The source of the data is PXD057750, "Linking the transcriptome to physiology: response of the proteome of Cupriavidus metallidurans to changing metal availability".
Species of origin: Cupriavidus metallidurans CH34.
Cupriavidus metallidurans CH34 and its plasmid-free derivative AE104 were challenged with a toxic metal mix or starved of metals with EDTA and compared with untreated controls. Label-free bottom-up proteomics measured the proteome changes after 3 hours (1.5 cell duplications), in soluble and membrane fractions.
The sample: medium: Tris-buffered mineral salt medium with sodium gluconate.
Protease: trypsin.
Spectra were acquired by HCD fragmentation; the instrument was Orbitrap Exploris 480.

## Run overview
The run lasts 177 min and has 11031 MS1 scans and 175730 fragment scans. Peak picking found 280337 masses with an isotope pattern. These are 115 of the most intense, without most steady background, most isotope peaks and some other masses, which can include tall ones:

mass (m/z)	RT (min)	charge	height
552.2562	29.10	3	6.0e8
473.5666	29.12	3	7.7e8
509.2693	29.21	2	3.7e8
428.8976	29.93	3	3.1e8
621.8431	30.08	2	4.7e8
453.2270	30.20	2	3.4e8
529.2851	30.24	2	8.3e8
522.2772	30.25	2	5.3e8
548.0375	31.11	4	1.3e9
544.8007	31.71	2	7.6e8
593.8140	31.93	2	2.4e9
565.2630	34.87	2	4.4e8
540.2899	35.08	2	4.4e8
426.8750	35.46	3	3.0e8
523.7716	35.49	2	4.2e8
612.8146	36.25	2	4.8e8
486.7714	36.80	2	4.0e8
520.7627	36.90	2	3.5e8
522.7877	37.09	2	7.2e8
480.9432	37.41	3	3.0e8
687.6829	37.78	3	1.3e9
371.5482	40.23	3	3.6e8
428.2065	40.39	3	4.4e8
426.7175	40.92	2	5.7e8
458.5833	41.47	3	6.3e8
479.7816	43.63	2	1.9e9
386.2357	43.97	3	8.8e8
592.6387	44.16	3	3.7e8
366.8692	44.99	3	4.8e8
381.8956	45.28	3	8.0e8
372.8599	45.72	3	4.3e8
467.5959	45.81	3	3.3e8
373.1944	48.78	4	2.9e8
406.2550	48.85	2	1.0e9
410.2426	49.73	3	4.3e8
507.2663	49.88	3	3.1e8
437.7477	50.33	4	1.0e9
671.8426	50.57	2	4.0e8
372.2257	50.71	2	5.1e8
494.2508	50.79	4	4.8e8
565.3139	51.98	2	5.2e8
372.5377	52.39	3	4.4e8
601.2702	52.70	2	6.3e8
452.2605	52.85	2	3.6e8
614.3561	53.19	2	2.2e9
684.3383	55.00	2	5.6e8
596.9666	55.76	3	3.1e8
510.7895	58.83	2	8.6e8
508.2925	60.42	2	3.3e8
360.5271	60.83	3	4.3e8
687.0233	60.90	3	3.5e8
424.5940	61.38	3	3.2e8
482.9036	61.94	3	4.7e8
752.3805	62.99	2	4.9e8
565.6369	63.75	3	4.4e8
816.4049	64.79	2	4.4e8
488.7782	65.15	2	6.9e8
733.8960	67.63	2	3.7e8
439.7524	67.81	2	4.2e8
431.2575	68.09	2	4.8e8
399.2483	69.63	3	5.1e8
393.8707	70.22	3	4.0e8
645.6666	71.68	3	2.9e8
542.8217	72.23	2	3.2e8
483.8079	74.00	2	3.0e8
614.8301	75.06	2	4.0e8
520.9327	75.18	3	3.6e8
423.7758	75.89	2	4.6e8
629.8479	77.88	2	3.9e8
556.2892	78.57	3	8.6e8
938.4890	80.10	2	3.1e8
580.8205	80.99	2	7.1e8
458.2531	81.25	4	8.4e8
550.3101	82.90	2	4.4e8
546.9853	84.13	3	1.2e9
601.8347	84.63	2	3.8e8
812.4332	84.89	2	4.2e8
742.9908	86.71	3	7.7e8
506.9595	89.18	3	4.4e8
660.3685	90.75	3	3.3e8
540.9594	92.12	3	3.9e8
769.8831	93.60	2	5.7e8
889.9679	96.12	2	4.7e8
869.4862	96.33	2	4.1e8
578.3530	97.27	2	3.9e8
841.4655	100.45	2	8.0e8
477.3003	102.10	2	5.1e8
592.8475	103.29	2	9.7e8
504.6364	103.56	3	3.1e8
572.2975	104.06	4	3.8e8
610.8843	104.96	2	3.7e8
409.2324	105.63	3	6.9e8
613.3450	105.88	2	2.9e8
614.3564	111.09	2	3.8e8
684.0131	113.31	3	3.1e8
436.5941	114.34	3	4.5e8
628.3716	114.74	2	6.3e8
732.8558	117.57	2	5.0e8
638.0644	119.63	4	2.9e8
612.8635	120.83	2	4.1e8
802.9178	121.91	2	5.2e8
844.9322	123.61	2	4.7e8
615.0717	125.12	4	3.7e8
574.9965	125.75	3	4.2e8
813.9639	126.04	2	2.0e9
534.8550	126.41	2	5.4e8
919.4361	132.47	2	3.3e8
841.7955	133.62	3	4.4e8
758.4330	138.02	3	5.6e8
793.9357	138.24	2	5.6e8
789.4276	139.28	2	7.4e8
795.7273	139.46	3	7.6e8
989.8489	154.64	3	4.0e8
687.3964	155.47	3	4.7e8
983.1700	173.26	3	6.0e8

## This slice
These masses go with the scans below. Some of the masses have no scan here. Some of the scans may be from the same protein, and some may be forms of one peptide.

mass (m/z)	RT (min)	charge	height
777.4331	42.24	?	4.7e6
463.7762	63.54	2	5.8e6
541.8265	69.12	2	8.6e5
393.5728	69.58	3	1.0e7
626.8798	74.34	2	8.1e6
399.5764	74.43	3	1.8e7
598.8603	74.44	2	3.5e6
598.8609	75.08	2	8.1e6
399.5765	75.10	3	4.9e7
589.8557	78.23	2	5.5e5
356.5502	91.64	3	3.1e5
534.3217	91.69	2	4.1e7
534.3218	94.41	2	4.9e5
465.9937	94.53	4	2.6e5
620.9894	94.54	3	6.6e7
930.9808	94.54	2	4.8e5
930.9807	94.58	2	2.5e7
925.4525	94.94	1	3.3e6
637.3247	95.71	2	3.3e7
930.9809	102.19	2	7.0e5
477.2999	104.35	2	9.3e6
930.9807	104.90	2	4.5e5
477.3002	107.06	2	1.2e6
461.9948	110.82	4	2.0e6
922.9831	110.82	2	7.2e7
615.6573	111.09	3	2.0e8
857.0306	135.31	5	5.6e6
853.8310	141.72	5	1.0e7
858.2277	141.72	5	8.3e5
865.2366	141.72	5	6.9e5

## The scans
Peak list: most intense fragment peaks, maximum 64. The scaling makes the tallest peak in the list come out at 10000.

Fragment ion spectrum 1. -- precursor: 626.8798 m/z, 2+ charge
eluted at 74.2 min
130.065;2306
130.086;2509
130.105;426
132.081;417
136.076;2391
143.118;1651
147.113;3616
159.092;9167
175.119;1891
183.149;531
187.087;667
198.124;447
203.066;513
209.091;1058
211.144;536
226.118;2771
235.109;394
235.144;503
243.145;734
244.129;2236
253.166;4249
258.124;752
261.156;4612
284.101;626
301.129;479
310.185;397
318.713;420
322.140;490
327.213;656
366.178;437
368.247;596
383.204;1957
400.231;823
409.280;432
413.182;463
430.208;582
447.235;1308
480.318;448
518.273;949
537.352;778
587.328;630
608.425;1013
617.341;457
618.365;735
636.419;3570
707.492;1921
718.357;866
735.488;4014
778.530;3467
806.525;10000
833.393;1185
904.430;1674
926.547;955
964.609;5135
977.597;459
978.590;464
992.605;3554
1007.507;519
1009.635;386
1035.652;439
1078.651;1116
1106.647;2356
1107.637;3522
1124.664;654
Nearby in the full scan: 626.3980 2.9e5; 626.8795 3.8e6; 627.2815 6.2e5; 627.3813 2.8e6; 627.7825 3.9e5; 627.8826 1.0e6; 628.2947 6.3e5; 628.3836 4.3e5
Interpreted peaks:
y1-NH3	130.086
a1	143.118
y1	147.113
W immonium	159.092
int(PI-CO)	183.149
int(PI)	211.144
y2-H2O	243.145
y2-NH3	244.129
int(AW)	258.124
y2	261.156
int(WN)	301.129
b2-NH3	310.185
b5 2+	318.713
b2	327.213
b6 2+	368.247
int(PIVV)	409.280
y3-NH3	430.208
y3	447.235
int(PIVVA)	480.318
y4	518.273
b4	537.352
a5	608.425
y5	617.341
prec-NH3 2+	618.365
b5	636.419
a6	707.492
b6	735.488
a7	778.530
b7	806.525
y8	926.547
a8	964.609
b8	992.605
a9	1078.651
b9	1106.647
Matches:
  [+57.0215]-LRPIVVAWNK (65%)

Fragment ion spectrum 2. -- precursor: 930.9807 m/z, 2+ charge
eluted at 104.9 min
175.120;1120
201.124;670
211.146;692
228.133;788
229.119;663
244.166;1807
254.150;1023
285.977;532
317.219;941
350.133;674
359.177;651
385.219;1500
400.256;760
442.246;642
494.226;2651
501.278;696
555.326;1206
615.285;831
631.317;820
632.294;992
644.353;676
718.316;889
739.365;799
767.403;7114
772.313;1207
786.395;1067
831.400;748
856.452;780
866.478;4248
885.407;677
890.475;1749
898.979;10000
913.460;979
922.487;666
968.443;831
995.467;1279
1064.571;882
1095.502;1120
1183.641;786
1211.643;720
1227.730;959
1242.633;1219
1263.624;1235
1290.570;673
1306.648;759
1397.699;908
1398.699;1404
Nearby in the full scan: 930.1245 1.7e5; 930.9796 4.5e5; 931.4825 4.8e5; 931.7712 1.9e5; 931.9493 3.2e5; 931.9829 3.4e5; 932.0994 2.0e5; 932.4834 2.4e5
Interpreted peaks:
y3	317.219
b3	385.219
y4-CH4SO	400.256
b4	442.246
b5	555.326
b7	767.403
b8	866.478
prec-CH4SO 2+	898.979
y9	995.467
b10	1064.571
a11	1183.641
b11	1211.643
y12-CH4SO	1242.633
y12	1306.648
b13	1397.699
b13 isotope	1398.699
Matches:
  RVEGLPDVPTFGEM[+15.9949]GLK (99%)

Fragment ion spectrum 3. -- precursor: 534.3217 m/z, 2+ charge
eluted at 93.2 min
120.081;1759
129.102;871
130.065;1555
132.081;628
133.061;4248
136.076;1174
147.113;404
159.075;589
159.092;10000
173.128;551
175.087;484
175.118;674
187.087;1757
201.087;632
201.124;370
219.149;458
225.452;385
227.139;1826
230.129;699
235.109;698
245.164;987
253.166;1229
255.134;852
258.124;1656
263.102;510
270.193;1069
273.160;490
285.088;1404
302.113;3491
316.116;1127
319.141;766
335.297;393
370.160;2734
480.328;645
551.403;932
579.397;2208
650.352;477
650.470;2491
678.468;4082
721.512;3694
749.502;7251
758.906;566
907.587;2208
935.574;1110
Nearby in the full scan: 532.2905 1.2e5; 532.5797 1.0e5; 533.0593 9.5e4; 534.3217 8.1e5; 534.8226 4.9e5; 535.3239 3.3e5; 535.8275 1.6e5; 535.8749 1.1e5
Interpreted peaks:
y1	133.061
W immonium	159.092
int(AW-CO)	230.129
b2-NH3	253.166
int(AW)	258.124
b2	270.193
y2-NH3	302.113
y2	319.141
b4	480.328
a5	551.403
b5	579.397
a6	650.470
b6	678.468
a7	721.512
b7	749.502
a8	907.587
b8	935.574
Matches:
  LRPIVVAWN (99%)

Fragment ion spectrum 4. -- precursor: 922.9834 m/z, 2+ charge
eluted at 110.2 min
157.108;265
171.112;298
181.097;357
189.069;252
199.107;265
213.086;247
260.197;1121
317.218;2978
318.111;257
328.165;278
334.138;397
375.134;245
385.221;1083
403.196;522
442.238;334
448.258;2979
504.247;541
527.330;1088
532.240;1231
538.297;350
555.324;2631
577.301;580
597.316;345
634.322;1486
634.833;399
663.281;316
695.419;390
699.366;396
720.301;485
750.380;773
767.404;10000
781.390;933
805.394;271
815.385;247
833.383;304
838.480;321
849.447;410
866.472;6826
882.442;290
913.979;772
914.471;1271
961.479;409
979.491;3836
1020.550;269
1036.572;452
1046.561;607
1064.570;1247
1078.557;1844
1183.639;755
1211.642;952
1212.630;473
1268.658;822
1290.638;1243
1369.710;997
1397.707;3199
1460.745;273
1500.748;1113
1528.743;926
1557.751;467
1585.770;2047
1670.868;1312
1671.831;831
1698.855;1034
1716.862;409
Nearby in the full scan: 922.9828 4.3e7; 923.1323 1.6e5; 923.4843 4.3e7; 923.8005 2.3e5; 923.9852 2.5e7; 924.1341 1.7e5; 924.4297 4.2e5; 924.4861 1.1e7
Compared with scan 2, the neutral mass is about 15.99 Da lighter. Recurring here: that scan's b4, b5, b7, b8, b10, b11, b13 and y3. Shifted by that mass: that scan's y9 to 979.491, y12 to 1290.638.
Interpreted peaks:
int(GL)	171.112
int(PT-H2O)	181.097
int(MG)	189.069
int(PT)	199.107
int(PD)	213.086
y2	260.197
y3	317.218
int(GEM)	318.111
int(FGE)	334.138
int(GEMG)	375.134
b3	385.221
int(PTFG)	403.196
b4	442.238
y4	448.258
a5	527.330
int(PTFGE)	532.240
b5-NH3	538.297
b5	555.324
y5	577.301
b11-H2O 2+	597.316
y6	634.322
b12 2+	634.833
int(PTFGEM)	663.281
b7-NH3	750.380
b7	767.404
y7	781.390
a8	838.480
b8-NH3	849.447
b8	866.472
y8	882.442
prec-H2O 2+	913.979
prec-NH3 2+	914.471
y9-H2O	961.479
y9	979.491
a10	1036.572
b10-H2O	1046.561
b10	1064.570
y10	1078.557
a11	1183.639
b11	1211.642
b12	1268.658
y12	1290.638
a13	1369.710
b13	1397.707
y14	1460.745
a14	1500.748
b14	1528.743
b15	1585.770
y16-NH3	1671.831
b16	1698.855
Matches:
  RVEGLPDVPTFGEMGLK (99%)

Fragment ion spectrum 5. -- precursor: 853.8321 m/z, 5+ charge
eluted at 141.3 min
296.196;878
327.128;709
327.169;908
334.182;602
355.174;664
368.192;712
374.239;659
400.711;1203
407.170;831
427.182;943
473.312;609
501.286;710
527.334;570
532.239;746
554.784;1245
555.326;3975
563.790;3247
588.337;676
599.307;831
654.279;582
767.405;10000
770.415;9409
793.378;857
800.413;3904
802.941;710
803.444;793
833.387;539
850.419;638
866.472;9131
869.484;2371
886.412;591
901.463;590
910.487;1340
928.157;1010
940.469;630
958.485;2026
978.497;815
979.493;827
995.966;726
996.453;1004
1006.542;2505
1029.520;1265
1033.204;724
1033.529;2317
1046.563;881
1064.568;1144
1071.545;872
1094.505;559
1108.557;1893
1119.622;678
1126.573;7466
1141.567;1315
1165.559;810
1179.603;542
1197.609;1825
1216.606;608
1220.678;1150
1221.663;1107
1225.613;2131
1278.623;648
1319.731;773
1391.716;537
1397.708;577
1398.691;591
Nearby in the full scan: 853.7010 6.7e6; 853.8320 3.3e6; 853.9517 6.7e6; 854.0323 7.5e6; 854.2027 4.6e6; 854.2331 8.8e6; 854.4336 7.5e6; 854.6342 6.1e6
Compared with scan 4, this peptide measures about 2420.17 Da heavier. Shared peaks include scan 4's b5, b7, b8, b10 and b13.
Interpreted peaks:
int(PND)	327.128
int(PAGT)	327.169
int(PAW)	355.174
b3-NH3	368.192
y3	374.239
y7 2+	400.711
int(WYG)	407.170
int(PDDV)	427.182
y4	473.312
int(PTFGE)	532.239
y11-H2O 2+	554.784
b5	555.326
y11 2+	563.790
y5	588.337
y12 2+	599.307
b7	767.405
b15 2+	793.378
y7	800.413
prec-NH3 5+	850.419
b8	866.472
y8	901.463
y9-H2O	940.469
y9	958.485
b18 2+	978.497
y10	1029.520
b10-H2O	1046.563
b10	1064.568
y11-H2O	1108.557
y11	1126.573
b21 2+	1141.567
y12-H2O	1179.603
y12	1197.609
b23-H2O 2+	1216.606
b23 2+	1225.613
b13	1397.708
Matches:
  RVEGLPDVPTFGEMGLKEPNDPAWYGLVAPAGTPDDVINK (90%)

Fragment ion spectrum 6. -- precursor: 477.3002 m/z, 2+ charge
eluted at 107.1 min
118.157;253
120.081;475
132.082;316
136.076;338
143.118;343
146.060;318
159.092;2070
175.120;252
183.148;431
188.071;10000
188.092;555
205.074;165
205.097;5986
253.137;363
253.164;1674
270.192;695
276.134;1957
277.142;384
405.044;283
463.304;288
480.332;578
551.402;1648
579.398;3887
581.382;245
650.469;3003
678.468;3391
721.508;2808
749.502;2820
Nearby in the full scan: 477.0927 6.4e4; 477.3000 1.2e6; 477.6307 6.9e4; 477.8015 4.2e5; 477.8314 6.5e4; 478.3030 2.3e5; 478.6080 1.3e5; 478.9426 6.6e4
Compared with scan 3, this peptide measures about 114.04 Da lighter. Recurring here: that scan's b2, b4, b5, b6 and b7. Moved by the same mass: that scan's y2 to 205.097 (y1 here).
Interpreted peaks:
W immonium	159.092
y1	205.097
b2-NH3	253.164
b2	270.192
y2	276.134
b4-NH3	463.304
b4	480.332
a5	551.402
b5	579.398
a6	650.469
b6	678.468
a7	721.508
b7	749.502
Matches:
  LRPIVVAW (99%)

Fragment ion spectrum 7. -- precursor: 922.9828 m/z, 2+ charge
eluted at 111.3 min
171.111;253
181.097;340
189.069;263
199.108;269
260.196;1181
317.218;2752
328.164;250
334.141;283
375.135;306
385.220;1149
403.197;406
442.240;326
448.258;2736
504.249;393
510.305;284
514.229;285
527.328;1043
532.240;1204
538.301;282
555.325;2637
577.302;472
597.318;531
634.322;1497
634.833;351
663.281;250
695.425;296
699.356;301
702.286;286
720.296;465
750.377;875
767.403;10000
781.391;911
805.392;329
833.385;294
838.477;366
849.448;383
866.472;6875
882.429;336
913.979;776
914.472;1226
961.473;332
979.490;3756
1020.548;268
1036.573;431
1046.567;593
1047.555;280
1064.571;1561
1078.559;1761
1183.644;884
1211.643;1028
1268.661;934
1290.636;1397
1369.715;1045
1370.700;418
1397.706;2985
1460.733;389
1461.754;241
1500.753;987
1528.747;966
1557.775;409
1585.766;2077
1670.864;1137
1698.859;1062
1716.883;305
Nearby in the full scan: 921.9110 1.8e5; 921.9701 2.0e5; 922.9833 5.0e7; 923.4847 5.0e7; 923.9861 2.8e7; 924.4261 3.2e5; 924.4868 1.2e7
Same precursor as scan 4. Shared peaks include that scan's y4, y5, y6, y7, y9, y10, y12 and y14.
Interpreted peaks:
int(GL)	171.111
int(PT-H2O)	181.097
int(MG)	189.069
int(PT)	199.108
y2	260.196
y3	317.218
int(FGE)	334.141
int(GEMG)	375.135
b3	385.220
int(PTFG)	403.197
b4	442.240
y4	448.258
a5	527.328
int(PTFGE)	532.240
b5-NH3	538.301
b5	555.325
y5	577.302
b11-H2O 2+	597.318
y6	634.322
b12 2+	634.833
int(PTFGEM)	663.281
b13 2+	699.356
b7-NH3	750.377
b7	767.403
y7	781.391
a8	838.477
b8-NH3	849.448
b8	866.472
prec-H2O 2+	913.979
prec-NH3 2+	914.472
y9-H2O	961.473
y9	979.490
a10	1036.573
b10-H2O	1046.567
b10-NH3	1047.555
b10	1064.571
y10	1078.559
a11	1183.644
b11	1211.643
b12	1268.661
y12	1290.636
a13	1369.715
b13	1397.706
y14	1460.733
a14	1500.753
b14	1528.747
a15	1557.775
b15	1585.766
a16	1670.864
b16	1698.859
Matches:
  RVEGLPDVPTFGEMGLK (99%)

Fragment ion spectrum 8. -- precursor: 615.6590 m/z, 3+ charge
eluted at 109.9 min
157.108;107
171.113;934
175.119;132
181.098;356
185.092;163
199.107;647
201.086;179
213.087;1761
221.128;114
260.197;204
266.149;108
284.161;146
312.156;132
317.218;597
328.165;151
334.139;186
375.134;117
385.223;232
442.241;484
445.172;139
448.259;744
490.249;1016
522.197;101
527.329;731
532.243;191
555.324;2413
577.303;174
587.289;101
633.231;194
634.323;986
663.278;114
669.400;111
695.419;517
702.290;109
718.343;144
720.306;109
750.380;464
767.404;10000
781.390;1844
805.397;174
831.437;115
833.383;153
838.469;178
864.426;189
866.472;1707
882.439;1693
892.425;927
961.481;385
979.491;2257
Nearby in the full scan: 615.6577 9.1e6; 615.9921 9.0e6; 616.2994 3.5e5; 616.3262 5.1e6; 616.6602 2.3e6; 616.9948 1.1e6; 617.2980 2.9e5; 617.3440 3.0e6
The same neutral mass as scan 4, in a different charge state and at about the same time. The peaks in common include that scan's y2, y3, y4, y5, y6, y7, y8 and y9.
Interpreted peaks:
int(GL)	171.113
int(PT-H2O)	181.098
int(PD-CO)	185.092
int(PT)	199.107
int(PD)	213.087
y2	260.197
int(PDV)	312.156
y3	317.218
int(FGE)	334.139
int(GEMG)	375.134
b3	385.223
b4	442.241
y4	448.259
y9 2+	490.249
a5	527.329
int(PTFGE)	532.243
b5	555.324
y5	577.303
y6	634.323
int(PTFGEM)	663.278
b7-NH3	750.380
b7	767.404
y7	781.390
y8-H2O	864.426
b8	866.472
y8	882.439
y9-H2O	961.481
y9	979.491
Matches:
  RVEGLPDVPTFGEMGLK (99%)

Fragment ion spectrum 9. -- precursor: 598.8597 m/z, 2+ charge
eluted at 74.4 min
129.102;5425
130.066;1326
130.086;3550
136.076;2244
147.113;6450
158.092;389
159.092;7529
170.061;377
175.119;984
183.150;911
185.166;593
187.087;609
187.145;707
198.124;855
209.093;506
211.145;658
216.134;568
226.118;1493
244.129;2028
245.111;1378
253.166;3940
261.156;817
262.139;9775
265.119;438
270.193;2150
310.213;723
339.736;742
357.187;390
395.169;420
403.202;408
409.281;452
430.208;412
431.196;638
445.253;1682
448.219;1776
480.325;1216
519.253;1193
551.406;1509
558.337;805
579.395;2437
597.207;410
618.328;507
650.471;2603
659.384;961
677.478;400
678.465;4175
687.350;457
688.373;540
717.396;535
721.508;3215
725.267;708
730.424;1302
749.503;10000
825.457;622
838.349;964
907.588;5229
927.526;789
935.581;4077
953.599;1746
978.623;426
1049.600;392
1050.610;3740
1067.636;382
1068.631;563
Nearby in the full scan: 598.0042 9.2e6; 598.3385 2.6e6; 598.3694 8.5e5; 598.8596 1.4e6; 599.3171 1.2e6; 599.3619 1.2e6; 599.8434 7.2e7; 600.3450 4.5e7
Against scan 3, the neutral mass is about 129.08 Da heavier. Recurring here: that scan's b2, b4, b5, b6, b7 and b8. Shifted by that mass: that scan's y1 to 262.139 (y2 here), y2 to 448.219 (y3 here).
Interpreted peaks:
y1-H2O	129.102
y1-NH3	130.086
y1	147.113
W immonium	159.092
int(PI-CO)	183.150
int(PI)	211.145
y2-H2O	244.129
y2-NH3	245.111
b2-NH3	253.166
y2	262.139
b2	270.193
int(PIV)	310.213
b6 2+	339.736
int(PIVV)	409.281
y3-H2O	430.208
y3-NH3	431.196
y3	448.219
b4	480.325
y4	519.253
b5	579.395
y5	618.328
a6	650.471
b6	678.465
y6	717.396
a7	721.508
b7	749.503
a8	907.588
y8	927.526
b8	935.581
b9	1050.610
Matches:
  LRPIVVAWN[+0.9840]K (99%)

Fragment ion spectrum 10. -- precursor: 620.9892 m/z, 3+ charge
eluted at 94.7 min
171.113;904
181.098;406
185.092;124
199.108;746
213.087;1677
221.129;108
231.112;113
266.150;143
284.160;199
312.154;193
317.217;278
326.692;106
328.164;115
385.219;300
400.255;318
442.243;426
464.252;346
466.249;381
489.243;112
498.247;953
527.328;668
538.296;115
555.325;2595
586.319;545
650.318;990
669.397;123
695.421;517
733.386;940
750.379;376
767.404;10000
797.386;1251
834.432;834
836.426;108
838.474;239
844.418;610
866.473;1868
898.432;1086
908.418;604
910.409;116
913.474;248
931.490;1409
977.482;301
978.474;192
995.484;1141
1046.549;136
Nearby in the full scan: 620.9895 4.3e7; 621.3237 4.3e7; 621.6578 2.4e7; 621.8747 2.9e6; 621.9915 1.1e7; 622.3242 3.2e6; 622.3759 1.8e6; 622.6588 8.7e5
The same neutral mass as scan 2, in a different charge state, but 10 min earlier. Recurring here: that scan's b3, b4, b5, b7, b8, y3 and y9.
Interpreted peaks:
int(GL)	171.113
int(PT-H2O)	181.098
int(PD-CO)	185.092
int(PT)	199.108
int(PD)	213.087
int(PDV)	312.154
y3	317.217
b6 2+	326.692
b3	385.219
y4-CH4SO	400.255
b4	442.243
y4	464.252
y9-CH4SO 2+	466.249
y9-H2O 2+	489.243
y9 2+	498.247
a5	527.328
b5-NH3	538.296
b5	555.325
y6-CH4SO	586.319
y6	650.318
y7-CH4SO	733.386
b7-NH3	750.379
b7	767.404
y7	797.386
y8-CH4SO	834.432
a8	838.474
y16-NH3 2+	844.418
b8	866.473
y8	898.432
y9-CH4SO	931.490
y9-H2O	977.482
y9	995.484
Matches:
  RVEGLPDVPTFGEM[+15.9949]GLK (99%)

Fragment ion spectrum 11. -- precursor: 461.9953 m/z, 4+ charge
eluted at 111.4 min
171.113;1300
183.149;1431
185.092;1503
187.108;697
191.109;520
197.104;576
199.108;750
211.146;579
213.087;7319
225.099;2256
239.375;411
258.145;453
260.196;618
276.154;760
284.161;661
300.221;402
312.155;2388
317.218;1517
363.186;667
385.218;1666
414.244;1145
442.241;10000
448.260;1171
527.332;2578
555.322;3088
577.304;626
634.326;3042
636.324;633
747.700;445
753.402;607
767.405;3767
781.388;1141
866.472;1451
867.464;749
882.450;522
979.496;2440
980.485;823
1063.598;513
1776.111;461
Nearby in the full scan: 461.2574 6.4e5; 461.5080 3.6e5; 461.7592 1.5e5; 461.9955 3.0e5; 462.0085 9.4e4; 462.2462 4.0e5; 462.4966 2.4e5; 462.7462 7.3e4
Same neutral mass as scan 4, in a different charge state. The peaks in common include scan 4's y2, y3, y4, y5, y6, y7, y8 and y9.
Interpreted peaks:
int(GL)	171.113
int(LP-CO)	183.149
int(PD-CO)	185.092
int(PT)	199.108
int(LP)	211.146
int(PD)	213.087
y2	260.196
int(PDV)	312.155
y3	317.218
b3	385.218
a4	414.244
b4	442.241
y4	448.260
a5	527.332
b5	555.322
y5	577.304
y6	634.326
b7	767.405
y7	781.388
b8	866.472
y8	882.450
y9	979.496
Matches:
  RVEGLPDVPTFGEMGLK (99%)

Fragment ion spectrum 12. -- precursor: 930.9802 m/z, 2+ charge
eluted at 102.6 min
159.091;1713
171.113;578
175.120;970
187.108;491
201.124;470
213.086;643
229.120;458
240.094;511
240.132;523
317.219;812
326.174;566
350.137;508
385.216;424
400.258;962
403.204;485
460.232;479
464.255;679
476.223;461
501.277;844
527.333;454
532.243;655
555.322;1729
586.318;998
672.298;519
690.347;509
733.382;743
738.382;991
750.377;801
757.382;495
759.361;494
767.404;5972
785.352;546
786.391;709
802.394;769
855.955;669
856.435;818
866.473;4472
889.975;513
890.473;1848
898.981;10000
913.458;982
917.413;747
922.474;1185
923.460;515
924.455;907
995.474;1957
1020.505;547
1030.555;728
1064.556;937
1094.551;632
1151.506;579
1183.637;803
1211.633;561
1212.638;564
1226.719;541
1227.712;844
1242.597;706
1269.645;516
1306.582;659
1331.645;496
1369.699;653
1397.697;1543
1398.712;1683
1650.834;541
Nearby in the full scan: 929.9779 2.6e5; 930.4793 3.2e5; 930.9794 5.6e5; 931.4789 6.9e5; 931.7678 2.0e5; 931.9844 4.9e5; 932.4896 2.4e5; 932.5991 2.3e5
The same neutral mass as scan 10, at another charge, but 8 min later. Shared peaks include that scan's b3, b5, b7, b8, y3, y4 and y9.
Interpreted peaks:
y3	317.219
b3	385.216
y4	464.255
b5	555.322
y6-CH4SO	586.318
b13-H2O 2+	690.347
y7-CH4SO	733.382
b7-NH3	750.377
b7	767.404
b8	866.473
prec-CH4SO 2+	898.981
prec-NH3 2+	922.474
y9	995.474
y10-CH4SO	1030.555
b10	1064.556
y10	1094.551
a11	1183.637
b11	1211.633
b11 isotope	1212.638
a13	1369.699
b13	1397.697
b13 isotope	1398.712
b16-CH4SO	1650.834
Matches:
  RVEGLPDVPTFGEM[+15.9949]GLK (99%)

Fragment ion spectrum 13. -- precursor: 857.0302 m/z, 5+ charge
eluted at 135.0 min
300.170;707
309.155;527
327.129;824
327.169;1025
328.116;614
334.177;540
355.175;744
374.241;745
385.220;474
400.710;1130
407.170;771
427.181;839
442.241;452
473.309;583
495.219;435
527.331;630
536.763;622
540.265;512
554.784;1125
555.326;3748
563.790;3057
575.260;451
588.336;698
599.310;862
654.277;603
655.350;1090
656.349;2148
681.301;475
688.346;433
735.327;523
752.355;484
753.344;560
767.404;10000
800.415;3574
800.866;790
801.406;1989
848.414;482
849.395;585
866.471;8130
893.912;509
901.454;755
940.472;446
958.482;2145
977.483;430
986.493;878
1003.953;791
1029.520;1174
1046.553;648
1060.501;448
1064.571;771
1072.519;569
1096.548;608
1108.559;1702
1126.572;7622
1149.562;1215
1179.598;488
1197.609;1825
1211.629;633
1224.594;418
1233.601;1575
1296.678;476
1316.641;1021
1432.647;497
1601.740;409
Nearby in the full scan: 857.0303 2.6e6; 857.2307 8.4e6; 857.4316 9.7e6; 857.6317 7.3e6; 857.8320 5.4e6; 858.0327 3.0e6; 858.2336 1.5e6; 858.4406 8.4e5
Compared with scan 5, the neutral mass is about 15.99 Da heavier. Recurring here: scan 5's y7 2+, y8, y9, y10, y11, y11 2+, y12 and y12 2+. Shifted by that mass, divided by the ion's charge: scan 5's b18 2+ to 986.493, b21 2+ to 1149.562, b23 2+ to 1233.601.
Interpreted peaks:
int(PND)	327.129
int(PDD)	328.116
int(YGL)	334.177
int(PAW)	355.175
y3	374.241
b3	385.220
y7 2+	400.710
int(WYG)	407.170
int(PDDV)	427.181
b4	442.241
y4	473.309
int(PNDPA)	495.219
a5	527.331
int(PDDVI)	540.265
y11-H2O 2+	554.784
b5	555.326
y11 2+	563.790
int(PAWYG)	575.260
y5	588.336
y12 2+	599.310
int(PNDPAW)	681.301
int(PAWYGL)	688.346
b7	767.404
y7	800.415
b8	866.471
y8	901.454
y9-H2O	940.472
y9	958.482
b18-H2O 2+	977.483
b18 2+	986.493
y10	1029.520
b10-H2O	1046.553
b10	1064.571
b31 3+	1108.559
y11	1126.572
b21 2+	1149.562
y12-H2O	1179.598
y12	1197.609
b11	1211.629
b23-H2O 2+	1224.594
b23 2+	1233.601
y13	1296.678
Matches:
  RVEGLPDVPTFGEM[+15.9949]GLKEPNDPAWYGLVAPAGTPDDVINK (99%)

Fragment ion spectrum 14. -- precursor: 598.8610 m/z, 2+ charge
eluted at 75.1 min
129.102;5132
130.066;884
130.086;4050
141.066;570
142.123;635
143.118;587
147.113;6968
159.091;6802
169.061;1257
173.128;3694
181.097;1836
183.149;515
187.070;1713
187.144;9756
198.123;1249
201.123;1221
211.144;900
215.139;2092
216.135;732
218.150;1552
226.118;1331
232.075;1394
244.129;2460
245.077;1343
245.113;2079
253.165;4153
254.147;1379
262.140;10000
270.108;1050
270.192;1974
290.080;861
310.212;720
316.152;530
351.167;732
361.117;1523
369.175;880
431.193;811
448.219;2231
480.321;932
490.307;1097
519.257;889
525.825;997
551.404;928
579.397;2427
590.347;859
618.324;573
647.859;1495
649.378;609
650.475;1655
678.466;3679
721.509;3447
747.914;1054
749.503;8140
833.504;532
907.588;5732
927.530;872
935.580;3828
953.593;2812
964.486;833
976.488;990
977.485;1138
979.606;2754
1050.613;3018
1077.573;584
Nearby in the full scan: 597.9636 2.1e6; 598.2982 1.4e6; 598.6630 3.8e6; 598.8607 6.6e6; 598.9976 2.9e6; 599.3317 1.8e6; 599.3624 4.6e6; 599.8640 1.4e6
The same precursor as scan 9. Recurring here: that scan's b8, b9, y1, y2, y3, y4, y5 and y8.
Interpreted peaks:
y1-H2O	129.102
y1-NH3	130.086
y1	147.113
W immonium	159.091
int(PI-CO)	183.149
int(PI)	211.144
y2-H2O	244.129
y2-NH3	245.113
b2-NH3	253.165
y2	262.140
b2	270.192
int(PIV)	310.212
y3-NH3	431.193
y3	448.219
int(PIVVA)	480.321
y4	519.257
a5	551.404
b5	579.397
prec-NH3 2+	590.347
y5	618.324
a6	650.475
b6	678.466
a7	721.509
b7	749.503
a8	907.588
y8	927.530
b8	935.580
b9	1050.613
Matches:
  LRPIVVAWN[+0.9840]K (99%)

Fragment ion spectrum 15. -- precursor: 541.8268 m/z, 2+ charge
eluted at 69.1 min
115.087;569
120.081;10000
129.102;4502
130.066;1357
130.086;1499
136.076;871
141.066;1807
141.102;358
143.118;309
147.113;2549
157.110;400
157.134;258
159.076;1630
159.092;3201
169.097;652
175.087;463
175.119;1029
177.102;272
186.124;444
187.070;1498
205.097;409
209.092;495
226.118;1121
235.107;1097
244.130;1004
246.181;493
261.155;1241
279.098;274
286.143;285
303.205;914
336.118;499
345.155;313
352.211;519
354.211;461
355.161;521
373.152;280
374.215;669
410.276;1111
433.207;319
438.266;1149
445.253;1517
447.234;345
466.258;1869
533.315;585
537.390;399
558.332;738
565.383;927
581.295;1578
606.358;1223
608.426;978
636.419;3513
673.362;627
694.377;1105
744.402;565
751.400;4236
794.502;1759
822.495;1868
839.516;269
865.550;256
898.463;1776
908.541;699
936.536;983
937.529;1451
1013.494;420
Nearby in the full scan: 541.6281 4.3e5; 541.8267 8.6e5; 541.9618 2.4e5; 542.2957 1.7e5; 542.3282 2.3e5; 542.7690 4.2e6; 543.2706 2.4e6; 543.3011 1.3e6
Interpreted peaks:
y1-H2O	129.102
y1-NH3	130.086
y1	147.113
W immonium	159.092
y2-NH3	244.130
y2	261.155
y3	447.234
prec-NH3 2+	533.315
a5	537.390
b5	565.383
a6	608.426
b6	636.419
a7	794.502
b7	822.495
a8	908.541
b8	936.536
Matches:
  RPIVVAWNK (98%)

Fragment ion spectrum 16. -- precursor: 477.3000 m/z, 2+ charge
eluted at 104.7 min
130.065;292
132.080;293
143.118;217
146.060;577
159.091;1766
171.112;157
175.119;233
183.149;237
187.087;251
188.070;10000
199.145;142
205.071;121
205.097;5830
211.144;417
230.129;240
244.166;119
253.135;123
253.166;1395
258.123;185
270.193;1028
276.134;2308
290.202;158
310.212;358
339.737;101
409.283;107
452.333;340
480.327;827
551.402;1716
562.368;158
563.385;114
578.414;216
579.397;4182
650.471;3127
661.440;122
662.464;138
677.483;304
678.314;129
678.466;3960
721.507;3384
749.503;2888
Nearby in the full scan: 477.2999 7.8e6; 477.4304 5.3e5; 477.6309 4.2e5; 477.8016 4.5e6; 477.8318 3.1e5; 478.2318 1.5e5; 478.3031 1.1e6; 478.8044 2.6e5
The same precursor as scan 6, but 2 min earlier. Shared peaks include scan 6's b2, b4, b5, b6, b7, y1 and y2.
Interpreted peaks:
int(VA-CO)	143.118
W immonium	159.091
int(VA)	171.112
int(PI-CO)	183.149
y1-H2O	187.087
int(VV)	199.145
y1	205.097
int(PI)	211.144
b2-NH3	253.166
y2-H2O	258.123
b2	270.193
y2	276.134
b5 2+	290.202
int(PIV)	310.212
b6 2+	339.737
int(PIVV)	409.283
a4	452.333
b4	480.327
a5	551.402
b5-NH3	562.368
b5	579.397
a6	650.471
b6-NH3	661.440
b6	678.466
a7	721.507
b7	749.503
Matches:
  LRPIVVAW (99%)

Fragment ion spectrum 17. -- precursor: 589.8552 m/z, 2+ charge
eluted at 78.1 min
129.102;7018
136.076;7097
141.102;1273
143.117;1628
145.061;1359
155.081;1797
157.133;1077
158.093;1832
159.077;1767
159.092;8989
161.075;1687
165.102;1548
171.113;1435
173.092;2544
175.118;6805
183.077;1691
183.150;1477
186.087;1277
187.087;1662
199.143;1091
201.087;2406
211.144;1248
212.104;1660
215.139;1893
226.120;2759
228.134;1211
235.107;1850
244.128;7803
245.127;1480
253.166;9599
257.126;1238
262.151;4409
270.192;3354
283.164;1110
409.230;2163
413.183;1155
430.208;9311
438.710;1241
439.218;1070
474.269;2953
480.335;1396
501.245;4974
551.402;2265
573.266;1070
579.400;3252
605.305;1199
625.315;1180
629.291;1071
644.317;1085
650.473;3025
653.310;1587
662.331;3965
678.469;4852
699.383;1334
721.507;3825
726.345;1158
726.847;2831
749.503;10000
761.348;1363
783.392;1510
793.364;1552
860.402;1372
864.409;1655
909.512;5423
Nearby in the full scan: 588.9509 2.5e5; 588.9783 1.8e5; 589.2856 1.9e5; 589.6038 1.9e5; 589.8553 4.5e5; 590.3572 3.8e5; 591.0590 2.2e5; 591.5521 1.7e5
Against scan 9, this peptide measures about 18.01 Da lighter. Recurring here: scan 9's b2, b4, b5, b6 and b7. Moved by the same mass: scan 9's y2 to 244.128, y3 to 430.208, y4 to 501.245, y6 to 699.383, y8 to 909.512.
Interpreted peaks:
y1-H2O	129.102
int(VA-CO)	143.117
W immonium	159.092
int(VA)	171.113
int(PI-CO)	183.150
int(VV)	199.143
int(PI)	211.144
y2-H2O	226.120
y2	244.128
b2-NH3	253.166
b2	270.192
y3-NH3	413.183
y3	430.208
b4	480.335
y4	501.245
a5	551.402
b5	579.400
a6	650.473
b6	678.469
y6	699.383
a7	721.507
b7	749.503
y8	909.512
Matches:
  LRPIVVAWN[-17.0265]K (75%)

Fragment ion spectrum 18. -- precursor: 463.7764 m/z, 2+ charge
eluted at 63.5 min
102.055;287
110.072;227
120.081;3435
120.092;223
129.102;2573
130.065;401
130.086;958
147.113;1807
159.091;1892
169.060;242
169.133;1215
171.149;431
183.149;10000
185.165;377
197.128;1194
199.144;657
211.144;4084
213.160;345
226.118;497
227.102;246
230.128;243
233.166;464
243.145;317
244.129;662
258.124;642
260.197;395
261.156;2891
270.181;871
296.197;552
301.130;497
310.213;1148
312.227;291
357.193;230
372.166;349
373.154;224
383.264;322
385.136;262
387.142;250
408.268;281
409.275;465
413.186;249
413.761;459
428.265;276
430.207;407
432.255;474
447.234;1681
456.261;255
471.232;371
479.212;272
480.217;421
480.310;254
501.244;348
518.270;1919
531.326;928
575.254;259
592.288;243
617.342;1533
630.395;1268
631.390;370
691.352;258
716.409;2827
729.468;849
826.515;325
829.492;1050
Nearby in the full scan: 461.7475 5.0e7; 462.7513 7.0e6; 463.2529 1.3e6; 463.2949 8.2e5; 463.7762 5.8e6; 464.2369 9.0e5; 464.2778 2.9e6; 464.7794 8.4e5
Compared with scan 15, this peptide measures about 156.10 Da lighter. Recurring here: that scan's y1, y2 and y3. Shifted by that mass: scan 15's b5 to 409.275 (b4 here).
Interpreted peaks:
y1-H2O	129.102
y1-NH3	130.086
y1	147.113
W immonium	159.091
int(VV-CO)	171.149
a2	183.149
int(IV-CO)	185.165
int(VV)	199.144
b2	211.144
int(IV)	213.160
int(AW-CO)	230.128
y2-H2O	243.145
y2-NH3	244.129
int(AW)	258.124
y2	261.156
int(VVA)	270.181
int(WN)	301.130
b3	310.213
int(IVV)	312.227
int(VAW)	357.193
int(AWN)	372.166
int(IVVA)	383.264
b4	409.275
y3-NH3	430.207
y3	447.234
int(VVAW)	456.261
int(VAWN)	471.232
y4-NH3	501.244
y4	518.270
y5	617.342
y6	716.409
y7	829.492
Matches:
  PIVVAWNK (99%)

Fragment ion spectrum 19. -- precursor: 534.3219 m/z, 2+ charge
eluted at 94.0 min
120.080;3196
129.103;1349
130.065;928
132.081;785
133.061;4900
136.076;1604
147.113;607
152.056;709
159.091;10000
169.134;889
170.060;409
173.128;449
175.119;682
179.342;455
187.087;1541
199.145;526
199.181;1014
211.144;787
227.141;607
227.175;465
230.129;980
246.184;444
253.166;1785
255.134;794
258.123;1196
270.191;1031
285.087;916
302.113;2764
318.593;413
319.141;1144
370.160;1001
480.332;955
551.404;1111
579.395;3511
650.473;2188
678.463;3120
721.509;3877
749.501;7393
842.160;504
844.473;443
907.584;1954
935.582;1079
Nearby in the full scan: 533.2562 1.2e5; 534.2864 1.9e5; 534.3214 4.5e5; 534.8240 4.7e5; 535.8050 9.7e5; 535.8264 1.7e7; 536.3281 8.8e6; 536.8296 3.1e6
Same precursor as scan 3. Shared peaks include that scan's b2, b4, b5, b6, b7, b8, y1 and y2.
Interpreted peaks:
y1	133.061
W immonium	159.091
int(VV)	199.145
int(PI)	211.144
int(AW-CO)	230.129
b2-NH3	253.166
int(AW)	258.123
b2	270.191
y2-NH3	302.113
y2	319.141
b4	480.332
a5	551.404
b5	579.395
a6	650.473
b6	678.463
a7	721.509
b7	749.501
a8	907.584
b8	935.582
Matches:
  LRPIVVAWN (99%)

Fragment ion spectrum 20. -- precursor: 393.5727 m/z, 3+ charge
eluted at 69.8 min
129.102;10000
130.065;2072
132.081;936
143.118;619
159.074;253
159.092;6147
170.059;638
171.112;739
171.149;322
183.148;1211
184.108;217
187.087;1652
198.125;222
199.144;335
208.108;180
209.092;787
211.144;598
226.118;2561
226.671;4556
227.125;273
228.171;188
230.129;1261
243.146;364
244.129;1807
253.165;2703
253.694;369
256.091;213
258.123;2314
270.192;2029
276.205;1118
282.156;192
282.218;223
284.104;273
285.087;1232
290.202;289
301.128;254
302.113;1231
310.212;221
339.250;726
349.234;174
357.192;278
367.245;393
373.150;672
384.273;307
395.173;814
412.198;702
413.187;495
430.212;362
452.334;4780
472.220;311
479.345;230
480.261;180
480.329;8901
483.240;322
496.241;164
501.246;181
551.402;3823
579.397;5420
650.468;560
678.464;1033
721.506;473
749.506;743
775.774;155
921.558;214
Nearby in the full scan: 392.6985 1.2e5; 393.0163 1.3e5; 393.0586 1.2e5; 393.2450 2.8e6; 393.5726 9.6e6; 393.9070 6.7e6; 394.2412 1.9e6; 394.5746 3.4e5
Relative to scan 9, this peptide measures about 18.01 Da lighter. Recurring here: scan 9's b2, b4, b5, b6 and b7. Moved by the same mass: that scan's y2 to 244.129, y3 to 430.212, y4 to 501.246.
Interpreted peaks:
y1-H2O	129.102
W immonium	159.092
y2-H2O	226.118
y2	244.129
b2-NH3	253.165
b2	270.192
b5 2+	290.202
int(PIV)	310.212
a3	339.250
b3-H2O	349.234
int(VAW)	357.192
b3	367.245
y3-H2O	412.198
y3-NH3	413.187
y3	430.212
a4	452.334
b4	480.329
y4	501.246
a5	551.402
b5	579.397
a6	650.468
b6	678.464
a7	721.506
b7	749.506
Matches:
  LRPIVVAWN[-17.0265]K (75%)

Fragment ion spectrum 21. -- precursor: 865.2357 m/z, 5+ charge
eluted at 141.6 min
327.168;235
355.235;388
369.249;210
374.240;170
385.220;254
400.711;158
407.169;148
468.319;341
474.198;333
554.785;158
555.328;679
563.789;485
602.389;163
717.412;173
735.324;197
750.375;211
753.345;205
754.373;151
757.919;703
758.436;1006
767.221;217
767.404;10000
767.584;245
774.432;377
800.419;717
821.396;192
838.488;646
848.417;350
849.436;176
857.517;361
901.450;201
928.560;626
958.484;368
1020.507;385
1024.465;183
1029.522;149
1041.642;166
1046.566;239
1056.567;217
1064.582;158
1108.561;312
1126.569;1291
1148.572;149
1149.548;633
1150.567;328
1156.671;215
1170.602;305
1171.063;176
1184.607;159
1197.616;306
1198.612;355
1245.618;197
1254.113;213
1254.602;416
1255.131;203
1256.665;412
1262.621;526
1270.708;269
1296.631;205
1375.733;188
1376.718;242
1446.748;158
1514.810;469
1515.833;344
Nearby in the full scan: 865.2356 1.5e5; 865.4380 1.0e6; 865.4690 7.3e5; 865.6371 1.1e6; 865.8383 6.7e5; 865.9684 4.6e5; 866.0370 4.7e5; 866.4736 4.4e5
Interpreted peaks:
int(PAGT)	327.168
y3	374.240
b3	385.220
y7 2+	400.711
int(WYG)	407.169
y11-H2O 2+	554.785
b5	555.328
y11 2+	563.789
b7-NH3	750.375
b7	767.404
y7	800.419
b8-NH3	849.436
y8	901.450
y9	958.484
y10	1029.522
b10-H2O	1046.566
b10	1064.582
y11-H2O	1108.561
y11	1126.569
y12	1197.616
y12 isotope	1198.612
b35 3+	1245.618
b23 2+	1254.113
Matches:
  RVEGLPDVPTFGEMGLK[+57.0215]EPNDPAWYGLVAPAGTPDDVINK (35%)

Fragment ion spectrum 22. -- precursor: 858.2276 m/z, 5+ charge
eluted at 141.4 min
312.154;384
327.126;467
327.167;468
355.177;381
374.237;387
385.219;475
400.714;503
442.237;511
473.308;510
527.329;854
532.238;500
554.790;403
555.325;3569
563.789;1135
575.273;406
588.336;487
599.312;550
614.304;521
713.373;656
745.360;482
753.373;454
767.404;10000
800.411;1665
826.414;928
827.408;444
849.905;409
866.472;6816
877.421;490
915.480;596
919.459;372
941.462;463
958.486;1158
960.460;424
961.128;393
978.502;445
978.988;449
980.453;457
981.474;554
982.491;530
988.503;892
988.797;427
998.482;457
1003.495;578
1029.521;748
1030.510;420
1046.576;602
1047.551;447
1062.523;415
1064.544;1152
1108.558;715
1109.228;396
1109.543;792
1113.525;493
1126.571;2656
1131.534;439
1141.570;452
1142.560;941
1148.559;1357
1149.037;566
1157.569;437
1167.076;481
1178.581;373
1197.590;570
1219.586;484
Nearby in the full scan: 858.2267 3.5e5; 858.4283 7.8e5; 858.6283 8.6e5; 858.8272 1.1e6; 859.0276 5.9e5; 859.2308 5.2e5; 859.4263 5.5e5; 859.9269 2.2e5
Interpreted peaks: nothing assigned
Matches: not identified

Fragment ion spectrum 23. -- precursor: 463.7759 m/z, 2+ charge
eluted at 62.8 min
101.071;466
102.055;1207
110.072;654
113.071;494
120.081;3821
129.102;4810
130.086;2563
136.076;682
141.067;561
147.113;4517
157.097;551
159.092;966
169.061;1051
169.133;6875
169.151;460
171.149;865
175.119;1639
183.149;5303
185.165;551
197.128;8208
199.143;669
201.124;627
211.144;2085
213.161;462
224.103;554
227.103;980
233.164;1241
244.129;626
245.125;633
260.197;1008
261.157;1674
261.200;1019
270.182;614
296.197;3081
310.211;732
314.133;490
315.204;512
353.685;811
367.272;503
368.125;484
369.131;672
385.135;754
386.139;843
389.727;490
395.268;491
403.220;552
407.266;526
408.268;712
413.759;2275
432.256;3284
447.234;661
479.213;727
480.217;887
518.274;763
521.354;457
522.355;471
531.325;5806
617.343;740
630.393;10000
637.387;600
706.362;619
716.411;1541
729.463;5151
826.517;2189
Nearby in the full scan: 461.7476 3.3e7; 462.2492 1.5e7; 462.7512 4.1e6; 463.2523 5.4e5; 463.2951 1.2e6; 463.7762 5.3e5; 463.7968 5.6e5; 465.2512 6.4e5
Same precursor as scan 18. Recurring here: scan 18's b2, b3, y1, y2, y3, y4, y5 and y6.
Interpreted peaks:
y1-H2O	129.102
y1-NH3	130.086
y1	147.113
W immonium	159.092
a2	183.149
b2	211.144
y2-NH3	244.129
y2	261.157
int(VVA)	270.182
b3	310.211
y3	447.234
y4	518.274
y5	617.343
y6	716.411
Matches:
  PIVVAWNK (99%)

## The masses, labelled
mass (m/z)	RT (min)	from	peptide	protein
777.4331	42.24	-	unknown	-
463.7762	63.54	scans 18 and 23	PIVVAWNK	bug
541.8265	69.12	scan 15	RPIVVAWNK	bug
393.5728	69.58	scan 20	LRPIVVAWN[-17.0265]K (uncertain)	bug, if the peptide is right
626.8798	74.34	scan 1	[+57.0215]-LRPIVVAWNK (uncertain)	bug, if the peptide is right
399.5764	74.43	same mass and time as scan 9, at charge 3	LRPIVVAWN[+0.9840]K	bug
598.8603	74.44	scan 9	LRPIVVAWN[+0.9840]K	bug
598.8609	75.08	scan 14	LRPIVVAWN[+0.9840]K	bug
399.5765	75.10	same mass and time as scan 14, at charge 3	LRPIVVAWN[+0.9840]K	bug
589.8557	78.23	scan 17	LRPIVVAWN[-17.0265]K (uncertain)	bug, if the peptide is right
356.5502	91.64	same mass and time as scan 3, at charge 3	LRPIVVAWN	bug
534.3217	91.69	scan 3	LRPIVVAWN	bug
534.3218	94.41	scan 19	LRPIVVAWN	bug
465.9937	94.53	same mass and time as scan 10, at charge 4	RVEGLPDVPTFGEM[+15.9949]GLK	bug
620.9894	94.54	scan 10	RVEGLPDVPTFGEM[+15.9949]GLK	bug
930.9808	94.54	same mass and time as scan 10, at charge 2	RVEGLPDVPTFGEM[+15.9949]GLK	bug
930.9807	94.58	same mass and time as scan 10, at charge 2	RVEGLPDVPTFGEM[+15.9949]GLK	bug
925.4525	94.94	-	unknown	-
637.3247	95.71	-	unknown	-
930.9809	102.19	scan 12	RVEGLPDVPTFGEM[+15.9949]GLK	bug
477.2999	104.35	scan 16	LRPIVVAW	bug
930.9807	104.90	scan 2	RVEGLPDVPTFGEM[+15.9949]GLK	bug
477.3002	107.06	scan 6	LRPIVVAW	bug
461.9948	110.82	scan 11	RVEGLPDVPTFGEMGLK	bug
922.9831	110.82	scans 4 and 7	RVEGLPDVPTFGEMGLK	bug
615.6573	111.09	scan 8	RVEGLPDVPTFGEMGLK	bug
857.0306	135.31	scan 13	RVEGLPDVPTFGEM[+15.9949]GLKEPNDPAWYGLVAPAGTPDDVINK	bug
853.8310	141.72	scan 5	RVEGLPDVPTFGEMGLKEPNDPAWYGLVAPAGTPDDVINK	bug
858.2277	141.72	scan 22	unknown	-
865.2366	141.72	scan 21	RVEGLPDVPTFGEMGLK[+57.0215]EPNDPAWYGLVAPAGTPDDVINK (only a guess)	bug, if the peptide is right

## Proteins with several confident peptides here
- Scans 2, 3, 4, 5, 6, 7, 8, 9, 10, 11, 12, 13, 14, 15, 16, 18, 19 and 23: 7 peptides of Extra-cytoplasmic Solute Receptor protein (bug, Q1LR19). These scans cover residues 220-269 of its 326 residues. Scans 1, 17, 20 and 21 may belong here too.